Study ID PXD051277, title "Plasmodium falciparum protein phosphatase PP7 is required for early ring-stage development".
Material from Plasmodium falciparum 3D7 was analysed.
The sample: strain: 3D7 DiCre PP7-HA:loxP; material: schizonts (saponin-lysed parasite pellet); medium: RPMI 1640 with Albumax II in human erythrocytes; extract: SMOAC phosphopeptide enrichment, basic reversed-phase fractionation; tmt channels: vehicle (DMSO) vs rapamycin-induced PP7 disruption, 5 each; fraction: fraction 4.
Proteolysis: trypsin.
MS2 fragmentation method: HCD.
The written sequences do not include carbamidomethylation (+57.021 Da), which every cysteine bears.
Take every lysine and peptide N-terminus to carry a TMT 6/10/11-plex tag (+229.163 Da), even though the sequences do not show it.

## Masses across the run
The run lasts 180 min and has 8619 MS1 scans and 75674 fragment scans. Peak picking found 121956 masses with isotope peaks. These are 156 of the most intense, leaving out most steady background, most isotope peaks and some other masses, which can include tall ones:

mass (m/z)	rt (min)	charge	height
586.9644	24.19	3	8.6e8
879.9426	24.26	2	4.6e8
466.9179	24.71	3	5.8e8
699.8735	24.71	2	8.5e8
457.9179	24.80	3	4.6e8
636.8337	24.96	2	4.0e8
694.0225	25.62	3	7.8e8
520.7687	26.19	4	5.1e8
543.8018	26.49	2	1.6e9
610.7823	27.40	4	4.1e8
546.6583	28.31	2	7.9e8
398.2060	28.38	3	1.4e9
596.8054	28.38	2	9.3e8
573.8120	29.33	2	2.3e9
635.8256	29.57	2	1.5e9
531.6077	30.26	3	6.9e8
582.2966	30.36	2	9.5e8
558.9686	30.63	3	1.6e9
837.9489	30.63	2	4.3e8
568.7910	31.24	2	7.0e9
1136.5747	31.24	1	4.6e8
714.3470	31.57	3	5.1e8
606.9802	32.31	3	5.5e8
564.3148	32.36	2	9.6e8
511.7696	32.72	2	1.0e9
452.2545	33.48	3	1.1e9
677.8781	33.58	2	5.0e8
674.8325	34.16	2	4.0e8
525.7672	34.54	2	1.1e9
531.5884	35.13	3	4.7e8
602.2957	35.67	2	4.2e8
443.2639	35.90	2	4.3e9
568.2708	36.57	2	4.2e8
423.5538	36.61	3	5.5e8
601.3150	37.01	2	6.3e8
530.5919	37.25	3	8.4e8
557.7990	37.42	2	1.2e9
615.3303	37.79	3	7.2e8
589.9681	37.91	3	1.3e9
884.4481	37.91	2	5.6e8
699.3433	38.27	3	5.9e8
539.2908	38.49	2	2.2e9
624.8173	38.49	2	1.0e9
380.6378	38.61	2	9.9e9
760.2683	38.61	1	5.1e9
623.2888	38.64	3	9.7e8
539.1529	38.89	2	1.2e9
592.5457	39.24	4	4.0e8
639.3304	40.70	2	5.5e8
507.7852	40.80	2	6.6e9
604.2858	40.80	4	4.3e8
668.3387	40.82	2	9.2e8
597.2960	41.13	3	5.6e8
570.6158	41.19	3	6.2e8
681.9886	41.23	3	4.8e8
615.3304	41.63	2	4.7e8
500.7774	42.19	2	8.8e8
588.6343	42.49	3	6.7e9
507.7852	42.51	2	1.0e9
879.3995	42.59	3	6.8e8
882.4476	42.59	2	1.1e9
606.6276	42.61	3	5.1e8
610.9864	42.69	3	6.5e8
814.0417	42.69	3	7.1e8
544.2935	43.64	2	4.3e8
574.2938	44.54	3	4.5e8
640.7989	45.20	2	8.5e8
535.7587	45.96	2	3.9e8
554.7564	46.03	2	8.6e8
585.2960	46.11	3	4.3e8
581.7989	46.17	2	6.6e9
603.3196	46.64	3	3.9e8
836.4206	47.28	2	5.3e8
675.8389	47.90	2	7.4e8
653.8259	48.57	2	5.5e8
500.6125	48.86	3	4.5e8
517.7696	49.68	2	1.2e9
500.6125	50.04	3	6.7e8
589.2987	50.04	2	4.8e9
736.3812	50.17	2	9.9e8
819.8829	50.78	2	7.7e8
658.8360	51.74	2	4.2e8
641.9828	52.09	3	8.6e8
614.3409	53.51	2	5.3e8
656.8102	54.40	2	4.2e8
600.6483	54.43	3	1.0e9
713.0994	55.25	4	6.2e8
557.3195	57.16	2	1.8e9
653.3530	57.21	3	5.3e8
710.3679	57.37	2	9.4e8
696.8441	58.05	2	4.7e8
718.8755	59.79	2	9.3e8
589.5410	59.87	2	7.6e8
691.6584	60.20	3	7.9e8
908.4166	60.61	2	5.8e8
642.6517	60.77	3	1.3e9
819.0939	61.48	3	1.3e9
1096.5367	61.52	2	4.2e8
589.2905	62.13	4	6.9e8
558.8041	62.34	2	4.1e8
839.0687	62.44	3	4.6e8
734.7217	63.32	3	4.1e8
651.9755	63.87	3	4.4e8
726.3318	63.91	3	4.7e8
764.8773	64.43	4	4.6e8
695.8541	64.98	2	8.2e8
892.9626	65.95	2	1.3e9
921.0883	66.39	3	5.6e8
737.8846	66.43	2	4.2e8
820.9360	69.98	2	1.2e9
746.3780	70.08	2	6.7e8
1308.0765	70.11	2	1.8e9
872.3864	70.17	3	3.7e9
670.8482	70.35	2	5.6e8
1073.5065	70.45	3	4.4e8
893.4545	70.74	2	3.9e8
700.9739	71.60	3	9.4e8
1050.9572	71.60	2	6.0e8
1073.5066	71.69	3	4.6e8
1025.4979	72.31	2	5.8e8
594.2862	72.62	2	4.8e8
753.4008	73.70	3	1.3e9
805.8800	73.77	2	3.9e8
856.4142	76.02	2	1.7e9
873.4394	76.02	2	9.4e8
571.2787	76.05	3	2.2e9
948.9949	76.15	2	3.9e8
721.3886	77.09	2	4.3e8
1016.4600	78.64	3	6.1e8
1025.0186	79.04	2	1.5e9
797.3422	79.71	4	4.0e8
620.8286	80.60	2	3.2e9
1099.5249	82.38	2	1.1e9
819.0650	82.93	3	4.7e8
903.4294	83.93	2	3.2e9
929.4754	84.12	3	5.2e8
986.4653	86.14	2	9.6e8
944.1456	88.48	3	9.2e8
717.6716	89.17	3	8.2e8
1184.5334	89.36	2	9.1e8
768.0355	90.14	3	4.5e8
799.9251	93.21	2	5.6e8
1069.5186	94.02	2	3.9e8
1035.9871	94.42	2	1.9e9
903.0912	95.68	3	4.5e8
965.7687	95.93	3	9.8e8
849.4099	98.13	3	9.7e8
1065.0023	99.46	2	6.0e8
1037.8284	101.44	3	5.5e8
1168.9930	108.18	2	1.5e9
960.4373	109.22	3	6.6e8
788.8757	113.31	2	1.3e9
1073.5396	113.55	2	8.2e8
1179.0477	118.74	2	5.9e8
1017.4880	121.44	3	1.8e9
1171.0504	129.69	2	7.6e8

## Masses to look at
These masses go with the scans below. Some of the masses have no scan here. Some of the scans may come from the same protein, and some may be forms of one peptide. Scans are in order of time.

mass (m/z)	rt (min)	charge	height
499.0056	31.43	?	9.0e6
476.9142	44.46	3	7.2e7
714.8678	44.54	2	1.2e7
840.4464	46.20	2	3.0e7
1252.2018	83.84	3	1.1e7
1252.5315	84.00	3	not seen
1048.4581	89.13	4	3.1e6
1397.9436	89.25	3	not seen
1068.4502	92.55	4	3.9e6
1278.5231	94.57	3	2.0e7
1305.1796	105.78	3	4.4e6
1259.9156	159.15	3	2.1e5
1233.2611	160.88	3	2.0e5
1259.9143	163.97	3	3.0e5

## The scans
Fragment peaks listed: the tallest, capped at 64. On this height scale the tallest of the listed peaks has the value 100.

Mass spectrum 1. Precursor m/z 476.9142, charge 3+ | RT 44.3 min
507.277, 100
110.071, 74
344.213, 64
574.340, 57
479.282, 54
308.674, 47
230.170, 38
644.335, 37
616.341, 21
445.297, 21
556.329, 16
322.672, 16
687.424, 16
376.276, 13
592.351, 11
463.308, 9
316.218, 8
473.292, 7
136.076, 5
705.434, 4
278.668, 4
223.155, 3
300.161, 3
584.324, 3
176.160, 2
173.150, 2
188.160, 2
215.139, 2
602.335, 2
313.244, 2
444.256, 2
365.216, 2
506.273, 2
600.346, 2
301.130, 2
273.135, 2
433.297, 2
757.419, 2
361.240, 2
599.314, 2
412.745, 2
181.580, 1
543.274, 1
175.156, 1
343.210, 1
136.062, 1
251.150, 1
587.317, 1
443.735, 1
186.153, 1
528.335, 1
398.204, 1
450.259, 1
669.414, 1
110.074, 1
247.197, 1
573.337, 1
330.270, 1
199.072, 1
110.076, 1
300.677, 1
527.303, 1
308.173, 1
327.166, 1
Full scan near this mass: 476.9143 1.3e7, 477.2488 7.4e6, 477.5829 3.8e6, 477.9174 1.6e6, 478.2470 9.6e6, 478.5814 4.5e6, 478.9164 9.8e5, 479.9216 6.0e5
Putative peptide: NYHIES[Phospho]K - secure
Marked peaks:
110.071 immonium H
136.076 immonium Y
223.155 y2-98^2+
230.170 intact tag
251.150 internal HI
273.135 internal YH-28
301.130 internal YH
316.218 a1
322.672 b3^2+
344.213 b1
376.276 y1
412.745 y5-98^2+
443.735 b5^2+
444.256 precursor-98^3+
445.297 y2-98
479.282 a2
507.277 b2
543.274 y2
574.340 y3-98
616.341 a3
644.335 b3
687.424 y4-98
757.419 b4

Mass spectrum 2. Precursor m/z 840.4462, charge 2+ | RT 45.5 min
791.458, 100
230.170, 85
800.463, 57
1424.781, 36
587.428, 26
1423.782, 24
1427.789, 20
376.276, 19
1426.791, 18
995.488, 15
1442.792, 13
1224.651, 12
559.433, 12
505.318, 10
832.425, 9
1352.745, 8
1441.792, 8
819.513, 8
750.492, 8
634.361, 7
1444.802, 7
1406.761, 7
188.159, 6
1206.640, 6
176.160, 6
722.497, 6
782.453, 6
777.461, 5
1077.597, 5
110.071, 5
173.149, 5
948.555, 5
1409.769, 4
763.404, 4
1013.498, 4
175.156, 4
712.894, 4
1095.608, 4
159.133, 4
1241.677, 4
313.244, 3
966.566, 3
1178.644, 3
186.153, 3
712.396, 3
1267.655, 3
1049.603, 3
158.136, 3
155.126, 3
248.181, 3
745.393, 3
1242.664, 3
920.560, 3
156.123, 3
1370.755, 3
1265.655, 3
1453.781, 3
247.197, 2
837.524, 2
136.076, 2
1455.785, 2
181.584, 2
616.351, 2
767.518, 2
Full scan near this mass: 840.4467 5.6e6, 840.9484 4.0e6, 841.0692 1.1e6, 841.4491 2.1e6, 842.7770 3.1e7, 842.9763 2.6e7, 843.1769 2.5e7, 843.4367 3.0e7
Putative peptide: KYS[Phospho]EEEK - secure
Marked peaks:
136.076 immonium Y
230.170 intact tag
376.276 y1
505.318 y2
559.433 a1
587.428 b1
616.351 y3-18
634.361 y3
722.497 a2
745.393 y4-18
750.492 b2
763.404 y4
791.458 precursor-98^2+
819.513 b3-98
832.425 y5-98
948.555 b4-98
995.488 y6-98
1077.597 b5-98
1206.640 b6-98

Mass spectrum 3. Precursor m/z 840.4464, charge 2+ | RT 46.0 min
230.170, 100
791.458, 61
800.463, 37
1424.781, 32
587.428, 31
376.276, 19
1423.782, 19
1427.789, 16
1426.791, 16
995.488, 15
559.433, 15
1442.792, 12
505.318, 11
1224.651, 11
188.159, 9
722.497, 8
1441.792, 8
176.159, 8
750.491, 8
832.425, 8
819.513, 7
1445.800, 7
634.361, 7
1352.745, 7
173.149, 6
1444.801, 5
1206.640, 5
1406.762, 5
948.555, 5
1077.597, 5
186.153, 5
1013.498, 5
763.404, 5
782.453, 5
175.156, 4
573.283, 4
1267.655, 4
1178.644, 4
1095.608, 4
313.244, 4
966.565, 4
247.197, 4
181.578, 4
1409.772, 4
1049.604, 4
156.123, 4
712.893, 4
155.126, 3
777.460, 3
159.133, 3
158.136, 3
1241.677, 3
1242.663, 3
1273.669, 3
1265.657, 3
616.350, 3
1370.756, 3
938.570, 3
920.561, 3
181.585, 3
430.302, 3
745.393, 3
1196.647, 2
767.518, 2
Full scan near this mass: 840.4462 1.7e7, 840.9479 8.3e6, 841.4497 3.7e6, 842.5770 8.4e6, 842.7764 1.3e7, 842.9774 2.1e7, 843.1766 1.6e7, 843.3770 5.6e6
Same precursor as scan 2. The peaks in common include that scan's b1, b2, y1, y2, y3 and y4.
Putative peptide: KYS[Phospho]EEEK - secure
Marked peaks:
230.170 intact tag
376.276 y1
505.318 y2
559.433 a1
587.428 b1
616.350 y3-18
634.361 y3
722.497 a2
745.393 y4-18
750.491 b2
763.404 y4
791.458 precursor-98^2+
819.513 b3-98
832.425 y5-98
948.555 b4-98
995.488 y6-98
1077.597 b5-98
1206.640 b6-98

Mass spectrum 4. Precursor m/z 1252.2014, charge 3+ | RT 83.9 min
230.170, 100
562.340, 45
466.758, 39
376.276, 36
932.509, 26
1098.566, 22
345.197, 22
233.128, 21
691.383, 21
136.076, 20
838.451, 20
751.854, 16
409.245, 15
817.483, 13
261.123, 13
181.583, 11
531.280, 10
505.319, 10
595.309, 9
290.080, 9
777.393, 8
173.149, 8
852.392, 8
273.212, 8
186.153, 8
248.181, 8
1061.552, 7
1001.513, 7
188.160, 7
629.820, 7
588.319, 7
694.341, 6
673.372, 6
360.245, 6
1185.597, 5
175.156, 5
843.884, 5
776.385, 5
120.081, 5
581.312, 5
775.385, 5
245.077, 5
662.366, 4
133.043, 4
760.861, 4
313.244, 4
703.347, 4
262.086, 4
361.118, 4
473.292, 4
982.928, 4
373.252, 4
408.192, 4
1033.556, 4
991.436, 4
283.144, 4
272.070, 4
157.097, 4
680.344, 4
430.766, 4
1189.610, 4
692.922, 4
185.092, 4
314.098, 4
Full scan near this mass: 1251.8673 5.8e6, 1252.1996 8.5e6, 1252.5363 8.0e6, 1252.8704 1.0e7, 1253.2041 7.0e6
Putative peptide: DKDDEQS[Phospho]EDSNYDECEASPYFEGEK at M+1 - probable or DKDDEQSEDS[Phospho]NYDECEASPYFEGEK at M+1 - outside chance
Too few site-determining ions to place the modification firmly.
Marked peaks (first sequence):
120.081 immonium F
133.043 immonium C(cam)
136.076 immonium Y
157.097 internal SP-28
185.092 internal SP
230.170 intact tag
233.128 internal PY-28
245.077 internal DE
261.123 internal PY
262.086 internal EC-28
272.070 internal EC-18
290.080 internal EC
345.197 b1
361.118 internal CEA
376.276 y1
408.192 internal PYF
409.245 b3^2+
466.758 b4^2+
473.292 internal KD
505.319 y2
531.280 b5^2+
562.340 y3
588.319 internal KDD
595.309 b6^2+
629.820 b7-98^2+
673.372 y4-18
691.383 y4
694.341 b8-98^2+
751.854 b9-98^2+
817.483 b3
838.451 y5
852.392 b11-98^2+
932.509 b4
991.436 b13-98^2+
1001.513 y6
1033.556 a5
1061.552 b5
1098.566 y7
1185.597 y8
1189.610 b6

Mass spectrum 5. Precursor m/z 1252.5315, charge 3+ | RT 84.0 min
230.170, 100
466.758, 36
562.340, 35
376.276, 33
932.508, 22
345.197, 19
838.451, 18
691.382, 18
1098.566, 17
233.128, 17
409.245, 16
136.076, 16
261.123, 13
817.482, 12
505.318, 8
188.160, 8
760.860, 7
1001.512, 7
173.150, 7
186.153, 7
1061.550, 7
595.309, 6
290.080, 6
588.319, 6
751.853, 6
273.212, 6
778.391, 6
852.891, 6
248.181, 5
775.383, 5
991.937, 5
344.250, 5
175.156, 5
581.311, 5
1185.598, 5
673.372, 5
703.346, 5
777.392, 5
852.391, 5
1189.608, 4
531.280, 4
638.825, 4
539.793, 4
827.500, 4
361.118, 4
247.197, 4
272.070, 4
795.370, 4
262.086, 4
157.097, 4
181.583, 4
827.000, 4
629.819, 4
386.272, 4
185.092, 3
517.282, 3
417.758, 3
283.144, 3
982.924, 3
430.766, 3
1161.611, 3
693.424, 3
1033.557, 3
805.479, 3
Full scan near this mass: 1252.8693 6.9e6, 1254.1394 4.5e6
Putative peptide: DKDDEQSEDS[Phospho]NYDECEASPYFEGEK at M+2 - favoured or DKDDEQS[Phospho]EDSNYDECEASPYFEGEK at M+2 - outside chance
Too few site-determining ions to place the modification firmly.
Marked peaks (first sequence):
136.076 immonium Y
157.097 internal SP-28
185.092 internal SP
230.170 intact tag
233.128 internal PY-28
261.123 internal PY
262.086 internal EC-28
272.070 internal EC-18
290.080 internal EC
345.197 b1
361.118 internal CEA
376.276 y1
409.245 b3^2+
466.758 b4^2+
505.318 y2
531.280 b5^2+
562.340 y3
588.319 internal KDD
595.309 b6^2+
629.819 b7-18^2+
638.825 b7^2+
673.372 y4-18
691.382 y4
703.346 b8^2+
751.853 b9-18^2+
760.860 b9^2+
795.370 b10-98^2+
817.482 b3
838.451 y5
852.391 b11-98^2+
852.891 b11-98^2+ isotope
932.508 b4
1001.512 y6
1033.557 a5
1061.550 b5
1098.566 y7
1161.611 a6
1185.598 y8
1189.608 b6

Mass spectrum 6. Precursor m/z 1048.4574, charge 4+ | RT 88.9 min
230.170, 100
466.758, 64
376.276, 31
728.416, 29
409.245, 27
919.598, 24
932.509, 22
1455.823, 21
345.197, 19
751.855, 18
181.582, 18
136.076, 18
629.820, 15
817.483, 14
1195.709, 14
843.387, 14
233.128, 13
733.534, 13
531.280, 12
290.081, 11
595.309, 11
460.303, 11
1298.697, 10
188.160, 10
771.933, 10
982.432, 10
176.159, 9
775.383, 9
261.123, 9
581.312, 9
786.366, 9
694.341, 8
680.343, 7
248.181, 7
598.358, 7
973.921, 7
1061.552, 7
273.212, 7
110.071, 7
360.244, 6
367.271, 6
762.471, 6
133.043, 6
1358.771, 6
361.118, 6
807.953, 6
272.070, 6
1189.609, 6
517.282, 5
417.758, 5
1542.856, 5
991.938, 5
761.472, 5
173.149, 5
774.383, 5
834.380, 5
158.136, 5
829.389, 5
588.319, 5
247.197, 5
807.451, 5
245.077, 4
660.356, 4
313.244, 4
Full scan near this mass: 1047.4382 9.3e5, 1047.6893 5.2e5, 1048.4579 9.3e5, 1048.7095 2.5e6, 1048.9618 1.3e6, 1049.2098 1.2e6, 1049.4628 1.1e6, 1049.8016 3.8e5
Putative peptide: DKDDEQS[Phospho]EDS[Phospho]NYDECEASPYFEGEKK - uncertain or DKDDEQS[Phospho]EDSNY[Phospho]DECEASPYFEGEKK - uncertain
Too few site-determining ions to place the modification firmly.
Marked peaks (first sequence):
133.043 immonium C(cam)
136.076 immonium Y
230.170 intact tag
233.128 internal PY-28
245.077 internal DE
261.123 internal PY
272.070 internal EC-18
290.081 internal EC
345.197 b1
361.118 internal CEA
367.271 y2^2+
376.276 y1
409.245 b3^2+
460.303 y4^2+
466.758 b4^2+
531.280 b5^2+
588.319 internal KDD
595.309 b6^2+
598.358 y6^2+
629.820 b7-98^2+
694.341 b8-98^2+
728.416 y8^2+
733.534 y2
751.855 b9-98^2+
771.933 y9^2+
807.451 y10^2+
807.953 y10^2+ isotope
817.483 b3
919.598 y4
932.509 b4
1061.552 b5
1189.609 b6
1195.709 y6
1358.771 y7
1455.823 y8
1542.856 y9

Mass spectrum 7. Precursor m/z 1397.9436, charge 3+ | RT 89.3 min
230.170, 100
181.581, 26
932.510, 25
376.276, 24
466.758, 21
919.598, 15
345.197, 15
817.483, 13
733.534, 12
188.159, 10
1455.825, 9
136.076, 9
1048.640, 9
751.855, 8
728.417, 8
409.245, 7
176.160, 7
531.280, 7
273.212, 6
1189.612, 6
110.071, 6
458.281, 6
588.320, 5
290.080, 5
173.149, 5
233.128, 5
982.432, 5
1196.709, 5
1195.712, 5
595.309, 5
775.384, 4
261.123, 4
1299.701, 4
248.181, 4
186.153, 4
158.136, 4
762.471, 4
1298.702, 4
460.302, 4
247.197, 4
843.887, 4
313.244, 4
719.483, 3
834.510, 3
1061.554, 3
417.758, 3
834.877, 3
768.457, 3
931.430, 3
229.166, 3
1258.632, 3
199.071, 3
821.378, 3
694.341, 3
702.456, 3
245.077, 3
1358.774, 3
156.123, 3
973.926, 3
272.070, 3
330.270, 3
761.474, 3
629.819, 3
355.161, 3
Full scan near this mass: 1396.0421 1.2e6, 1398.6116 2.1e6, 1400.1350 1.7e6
Putative peptide: DKDDEQS[Phospho]EDSNYDECEAS[Phospho]PYFEGEKK at M+1 - favoured or DKDDEQS[Phospho]EDSNY[Phospho]DECEASPYFEGEKK at M+1 - outside chance or DKDDEQS[Phospho]EDS[Phospho]NYDECEASPYFEGEKK at M+1 - outside chance
Too few site-determining ions to place the modification firmly.
Marked peaks (first sequence):
136.076 immonium Y
230.170 intact tag
233.128 internal PY-28
245.077 internal DE
261.123 internal PY
272.070 internal EC-18
290.080 internal EC
345.197 b1
376.276 y1
409.245 b3^2+
460.302 y4^2+
466.758 b4^2+
531.280 b5^2+
588.320 internal KDD
595.309 b6^2+
629.819 b7-98^2+
694.341 b8-98^2+
702.456 b2
728.417 y8^2+
733.534 y2
751.855 b9-98^2+
817.483 b3
919.598 y4
932.510 b4
1048.640 y5
1061.554 b5
1189.612 b6
1195.712 y6
1196.709 y6 isotope
1258.632 b7-98
1358.774 y7
1455.825 y8

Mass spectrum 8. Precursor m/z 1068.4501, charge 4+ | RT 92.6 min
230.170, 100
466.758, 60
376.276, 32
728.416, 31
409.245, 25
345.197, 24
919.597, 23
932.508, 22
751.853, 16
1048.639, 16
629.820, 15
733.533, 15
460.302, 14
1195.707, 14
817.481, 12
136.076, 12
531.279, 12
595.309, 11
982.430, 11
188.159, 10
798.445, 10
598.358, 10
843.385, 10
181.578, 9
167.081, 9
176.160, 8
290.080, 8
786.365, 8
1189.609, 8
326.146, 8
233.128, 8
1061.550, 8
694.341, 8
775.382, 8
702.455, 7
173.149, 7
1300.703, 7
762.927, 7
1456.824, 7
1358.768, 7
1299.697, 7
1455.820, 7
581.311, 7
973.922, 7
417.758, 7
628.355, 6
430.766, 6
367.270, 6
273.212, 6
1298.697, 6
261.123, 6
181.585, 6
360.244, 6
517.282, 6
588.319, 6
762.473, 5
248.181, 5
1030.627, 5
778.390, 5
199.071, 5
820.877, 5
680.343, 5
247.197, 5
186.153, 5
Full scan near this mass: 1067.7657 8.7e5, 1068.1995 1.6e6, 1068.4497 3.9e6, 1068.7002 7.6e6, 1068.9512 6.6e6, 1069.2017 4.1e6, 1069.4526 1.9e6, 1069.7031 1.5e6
Putative peptide: DKDDEQS[Phospho]EDS[Phospho]NYDECEAS[Phospho]PYFEGEKK - uncertain or DKDDEQS[Phospho]EDSNY[Phospho]DECEAS[Phospho]PYFEGEKK - uncertain
Too few site-determining ions to place the modification firmly.
Marked peaks (first sequence):
136.076 immonium Y
230.170 intact tag
233.128 internal PY-28
261.123 internal PY
290.080 internal EC
345.197 b1
367.270 y2^2+
376.276 y1
409.245 b3^2+
460.302 y4^2+
466.758 b4^2+
531.279 b5^2+
588.319 internal KDD
595.309 b6^2+
598.358 y6^2+
629.820 b7-98^2+
694.341 b8-98^2+
702.455 b2
728.416 y8^2+
733.533 y2
751.853 b9-98^2+
762.927 y9-98^2+
798.445 y10-98^2+
817.481 b3
919.597 y4
932.508 b4
1030.627 y5-18
1048.639 y5
1061.550 b5
1189.609 b6
1195.707 y6
1358.768 y7
1455.820 y8
1456.824 y8 isotope

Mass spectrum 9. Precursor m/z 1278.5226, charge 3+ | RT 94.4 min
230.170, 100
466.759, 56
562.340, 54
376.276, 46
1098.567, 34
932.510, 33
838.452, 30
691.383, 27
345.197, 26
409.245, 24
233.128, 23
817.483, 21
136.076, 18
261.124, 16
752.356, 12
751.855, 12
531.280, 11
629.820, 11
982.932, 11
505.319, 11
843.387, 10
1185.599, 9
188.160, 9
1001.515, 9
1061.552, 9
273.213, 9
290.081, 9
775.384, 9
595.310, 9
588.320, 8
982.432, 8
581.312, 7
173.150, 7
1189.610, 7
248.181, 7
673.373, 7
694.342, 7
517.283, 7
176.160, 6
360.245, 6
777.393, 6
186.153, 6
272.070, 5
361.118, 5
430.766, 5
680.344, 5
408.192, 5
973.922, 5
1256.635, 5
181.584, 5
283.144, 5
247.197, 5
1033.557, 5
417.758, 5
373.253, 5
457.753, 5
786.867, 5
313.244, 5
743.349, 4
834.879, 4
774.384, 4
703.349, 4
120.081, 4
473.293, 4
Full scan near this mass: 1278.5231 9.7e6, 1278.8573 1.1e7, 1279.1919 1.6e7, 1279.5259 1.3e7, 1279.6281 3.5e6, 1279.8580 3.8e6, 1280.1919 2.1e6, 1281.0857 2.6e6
Putative peptide: DKDDEQS[Phospho]EDS[Phospho]NYDECEASPYFEGEK - uncertain or DKDDEQS[Phospho]EDSNY[Phospho]DECEASPYFEGEK - uncertain
Too few site-determining ions to place the modification firmly.
Marked peaks (first sequence):
120.081 immonium F
136.076 immonium Y
230.170 intact tag
233.128 internal PY-28
261.124 internal PY
272.070 internal EC-18
290.081 internal EC
345.197 b1
361.118 internal CEA
376.276 y1
408.192 internal PYF
409.245 b3^2+
457.753 b4-18^2+
466.759 b4^2+
473.293 internal KD
505.319 y2
531.280 b5^2+
562.340 y3
588.320 internal KDD
595.310 b6^2+
629.820 b7-98^2+
673.373 y4-18
691.383 y4
694.342 b8-98^2+
751.855 b9-98^2+
752.356 b9-98^2+ isotope
817.483 b3
838.452 y5
932.510 b4
1001.515 y6
1033.557 a5
1061.552 b5
1098.567 y7
1185.599 y8
1189.610 b6
1256.635 y9

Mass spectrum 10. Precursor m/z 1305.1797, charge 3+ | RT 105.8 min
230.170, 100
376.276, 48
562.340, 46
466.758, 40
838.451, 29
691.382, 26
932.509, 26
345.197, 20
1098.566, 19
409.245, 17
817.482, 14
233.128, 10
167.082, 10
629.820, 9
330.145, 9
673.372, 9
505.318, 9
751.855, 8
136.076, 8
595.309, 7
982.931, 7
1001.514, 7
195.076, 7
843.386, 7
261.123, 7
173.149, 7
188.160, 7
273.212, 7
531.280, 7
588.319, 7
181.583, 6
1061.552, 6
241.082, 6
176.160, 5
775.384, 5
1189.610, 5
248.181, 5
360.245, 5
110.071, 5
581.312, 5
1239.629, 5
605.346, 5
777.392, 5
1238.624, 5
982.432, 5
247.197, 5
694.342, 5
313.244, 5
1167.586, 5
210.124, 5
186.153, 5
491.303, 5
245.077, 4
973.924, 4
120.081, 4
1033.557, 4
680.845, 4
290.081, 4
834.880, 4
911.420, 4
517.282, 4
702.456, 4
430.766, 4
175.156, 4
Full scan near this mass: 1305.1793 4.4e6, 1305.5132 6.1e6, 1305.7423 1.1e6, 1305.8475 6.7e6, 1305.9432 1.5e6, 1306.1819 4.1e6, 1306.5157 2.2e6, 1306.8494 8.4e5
Putative peptide: DKDDEQS[Phospho]EDS[Phospho]NYDECEAS[Phospho]PYFEGEK - uncertain or DKDDEQS[Phospho]EDSNY[Phospho]DECEAS[Phospho]PYFEGEK - uncertain
Too few site-determining ions to place the modification firmly.
Marked peaks (first sequence):
120.081 immonium F
136.076 immonium Y
230.170 intact tag
233.128 internal PY-28
245.077 internal DE
261.123 internal PY
290.081 internal EC
345.197 b1
376.276 y1
409.245 b3^2+
466.758 b4^2+
505.318 y2
531.280 b5^2+
562.340 y3
588.319 internal KDD
595.309 b6^2+
629.820 b7-98^2+
673.372 y4-18
691.382 y4
694.342 b8-98^2+
702.456 b2
751.855 b9-98^2+
817.482 b3
838.451 y5
932.509 b4
1001.514 y6
1033.557 a5
1061.552 b5
1098.566 y7
1167.586 y8-98
1189.610 b6
1238.624 y9-98
1239.629 y9-98 isotope

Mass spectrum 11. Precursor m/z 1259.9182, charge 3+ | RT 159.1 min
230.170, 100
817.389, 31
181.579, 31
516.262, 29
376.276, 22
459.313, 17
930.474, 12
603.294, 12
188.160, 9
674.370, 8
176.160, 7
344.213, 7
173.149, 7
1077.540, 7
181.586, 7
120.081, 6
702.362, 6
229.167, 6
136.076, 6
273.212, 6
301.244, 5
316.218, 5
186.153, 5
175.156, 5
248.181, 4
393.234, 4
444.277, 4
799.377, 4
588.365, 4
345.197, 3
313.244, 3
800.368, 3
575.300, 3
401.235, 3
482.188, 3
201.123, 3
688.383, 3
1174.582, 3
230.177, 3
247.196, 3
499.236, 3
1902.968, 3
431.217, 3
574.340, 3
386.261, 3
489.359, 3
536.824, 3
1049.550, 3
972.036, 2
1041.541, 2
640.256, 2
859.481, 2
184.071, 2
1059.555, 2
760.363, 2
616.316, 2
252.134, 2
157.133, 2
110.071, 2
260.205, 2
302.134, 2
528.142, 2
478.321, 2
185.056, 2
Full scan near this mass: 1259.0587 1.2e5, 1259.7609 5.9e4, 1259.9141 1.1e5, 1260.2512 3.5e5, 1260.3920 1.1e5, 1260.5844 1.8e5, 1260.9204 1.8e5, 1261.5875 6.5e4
Putative peptide: NGDSVDIFSS[Phospho]LDDLES[Phospho]VKDEIENDM[Oxidation]K - outside chance or NGDSVDIFS[Phospho]SLDDLES[Phospho]VKDEIENDM[Oxidation]K - outside chance or NGDSVDIFS[Phospho]S[Phospho]LDDLESVKDEIENDM[Oxidation]K - outside chance
Too few site-determining ions to place the modification firmly.
Marked peaks (first sequence):
120.081 immonium F
230.170 intact tag
302.134 internal DSV
316.218 a1
344.213 b1
376.276 y1
401.235 b2
459.313 y2-64
499.236 b3-17
516.262 b3
574.340 y3-64
575.300 a4
603.294 b4
674.370 a5
688.383 y4-64
702.362 b5
799.377 b6-18
800.368 b6-17
817.389 b6
930.474 b7
1049.550 a8
1059.555 y7-64
1077.540 b8
1174.582 y8-64

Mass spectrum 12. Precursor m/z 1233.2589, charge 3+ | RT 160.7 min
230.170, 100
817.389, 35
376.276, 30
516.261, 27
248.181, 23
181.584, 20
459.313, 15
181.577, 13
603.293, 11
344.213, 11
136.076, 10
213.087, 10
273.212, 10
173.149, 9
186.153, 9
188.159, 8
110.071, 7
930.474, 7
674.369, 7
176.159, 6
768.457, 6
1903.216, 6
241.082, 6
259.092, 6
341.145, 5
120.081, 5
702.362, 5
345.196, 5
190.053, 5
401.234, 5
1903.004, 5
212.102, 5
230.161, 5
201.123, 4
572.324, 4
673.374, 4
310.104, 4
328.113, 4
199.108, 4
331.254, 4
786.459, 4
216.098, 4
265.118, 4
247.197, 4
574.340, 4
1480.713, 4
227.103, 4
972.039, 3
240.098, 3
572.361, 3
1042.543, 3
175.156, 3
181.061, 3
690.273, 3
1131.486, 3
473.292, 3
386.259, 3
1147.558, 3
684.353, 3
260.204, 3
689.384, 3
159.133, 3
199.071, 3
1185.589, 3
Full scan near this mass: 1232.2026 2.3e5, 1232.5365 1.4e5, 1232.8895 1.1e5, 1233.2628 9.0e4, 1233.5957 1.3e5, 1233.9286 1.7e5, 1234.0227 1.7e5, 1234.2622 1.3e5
Putative peptide: NGDSVDIFS[Phospho]SLDDLESVKDEIENDM[Oxidation]K - outside chance or NGDSVDIFSS[Phospho]LDDLESVKDEIENDM[Oxidation]K - outside chance or NGDSVDIFSSLDDLES[Phospho]VKDEIENDM[Oxidation]K - outside chance
Too few site-determining ions to place the modification firmly.
Marked peaks (first sequence):
120.081 immonium F
230.170 intact tag
344.213 b1
376.276 y1
401.234 b2
459.313 y2-64
516.261 b3
572.361 internal VKD
574.340 y3-64
603.293 b4
674.369 a5
684.353 b5-18
702.362 b5
817.389 b6
930.474 b7

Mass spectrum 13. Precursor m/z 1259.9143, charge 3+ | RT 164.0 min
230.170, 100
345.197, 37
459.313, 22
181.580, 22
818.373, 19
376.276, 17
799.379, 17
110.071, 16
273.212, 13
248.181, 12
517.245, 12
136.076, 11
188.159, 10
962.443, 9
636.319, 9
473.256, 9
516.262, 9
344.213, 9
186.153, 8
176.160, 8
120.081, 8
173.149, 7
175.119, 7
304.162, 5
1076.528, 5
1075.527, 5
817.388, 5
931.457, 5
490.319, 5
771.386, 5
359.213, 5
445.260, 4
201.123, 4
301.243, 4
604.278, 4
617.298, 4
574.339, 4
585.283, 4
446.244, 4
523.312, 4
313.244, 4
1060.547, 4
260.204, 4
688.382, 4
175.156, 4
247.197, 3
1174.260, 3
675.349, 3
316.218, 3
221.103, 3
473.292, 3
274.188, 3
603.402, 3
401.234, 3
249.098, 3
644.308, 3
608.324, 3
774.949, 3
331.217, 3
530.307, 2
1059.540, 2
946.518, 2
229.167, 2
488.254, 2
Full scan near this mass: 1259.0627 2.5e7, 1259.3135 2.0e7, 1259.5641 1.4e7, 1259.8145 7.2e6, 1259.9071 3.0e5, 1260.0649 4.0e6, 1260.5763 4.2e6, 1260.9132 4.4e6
Putative peptide: NGDS[Phospho]VDIFSSLDDLES[Phospho]VKDEIENDM[Oxidation]K - uncertain or NGDSVDIFS[Phospho]SLDDLES[Phospho]VKDEIENDM[Oxidation]K - outside chance or NGDS[Phospho]VDIFSS[Phospho]LDDLESVKDEIENDM[Oxidation]K - outside chance or NGDS[Phospho]VDIFS[Phospho]SLDDLESVKDEIENDM[Oxidation]K - outside chance
Too few site-determining ions to place the modification firmly.
Marked peaks (first sequence):
120.081 immonium F
230.170 intact tag
316.218 a1
344.213 b1
376.276 y1
401.234 b2
459.313 y2-64
516.262 b3
523.312 y2
574.339 y3-64
585.283 b4-98
688.382 y4-64
799.379 b6-98
931.457 y11^2+
1059.540 b8-98

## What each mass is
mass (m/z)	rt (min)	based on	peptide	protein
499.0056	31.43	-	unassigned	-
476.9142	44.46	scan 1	NYHIES[Phospho]K	EF-hand calcium-binding domain-containing protein, putative (Q8IJF4)
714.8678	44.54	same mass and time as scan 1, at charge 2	NYHIES[Phospho]K	EF-hand calcium-binding domain-containing protein, putative (Q8IJF4)
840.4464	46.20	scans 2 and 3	KYS[Phospho]EEEK	EF-hand calcium-binding domain-containing protein, putative (Q8IJF4)
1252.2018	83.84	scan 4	DKDDEQS[Phospho]EDSNYDECEASPYFEGEK at M+1 (site uncertain)	EF-hand calcium-binding domain-containing protein, putative (Q8IJF4)
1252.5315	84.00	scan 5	DKDDEQSEDS[Phospho]NYDECEASPYFEGEK at M+2 (site uncertain)	EF-hand calcium-binding domain-containing protein, putative (Q8IJF4)
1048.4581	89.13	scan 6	DKDDEQS[Phospho]EDS[Phospho]NYDECEASPYFEGEKK (site uncertain)	EF-hand calcium-binding domain-containing protein, putative (Q8IJF4)
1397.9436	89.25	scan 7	DKDDEQS[Phospho]EDSNYDECEAS[Phospho]PYFEGEKK at M+1 (site uncertain)	EF-hand calcium-binding domain-containing protein, putative (Q8IJF4)
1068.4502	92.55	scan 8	DKDDEQS[Phospho]EDS[Phospho]NYDECEAS[Phospho]PYFEGEKK (site uncertain)	EF-hand calcium-binding domain-containing protein, putative (Q8IJF4)
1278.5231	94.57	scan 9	DKDDEQS[Phospho]EDS[Phospho]NYDECEASPYFEGEK (site uncertain)	EF-hand calcium-binding domain-containing protein, putative (Q8IJF4)
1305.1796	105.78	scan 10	DKDDEQS[Phospho]EDS[Phospho]NYDECEAS[Phospho]PYFEGEK (site uncertain)	EF-hand calcium-binding domain-containing protein, putative (Q8IJF4)
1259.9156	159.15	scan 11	NGDSVDIFSS[Phospho]LDDLES[Phospho]VKDEIENDM[Oxidation]K (site uncertain)	EF-hand calcium-binding domain-containing protein, putative (Q8IJF4)
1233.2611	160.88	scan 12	NGDSVDIFS[Phospho]SLDDLESVKDEIENDM[Oxidation]K (site uncertain)	EF-hand calcium-binding domain-containing protein, putative (Q8IJF4)
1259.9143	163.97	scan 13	NGDS[Phospho]VDIFSSLDDLES[Phospho]VKDEIENDM[Oxidation]K (only a guess)	EF-hand calcium-binding domain-containing protein, putative (Q8IJF4), if the peptide is right

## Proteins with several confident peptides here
- Scans 1, 2, 3, 4, 5, 6, 7, 8, 9, 10, 11 and 12: 5 peptides of EF-hand calcium-binding domain-containing protein, putative (PF3D7_1025000, Q8IJF4). These scans cover residues 466-491, 602-608, 623-629 and 936-961 of its 980 residues. Scan 13 may belong here too.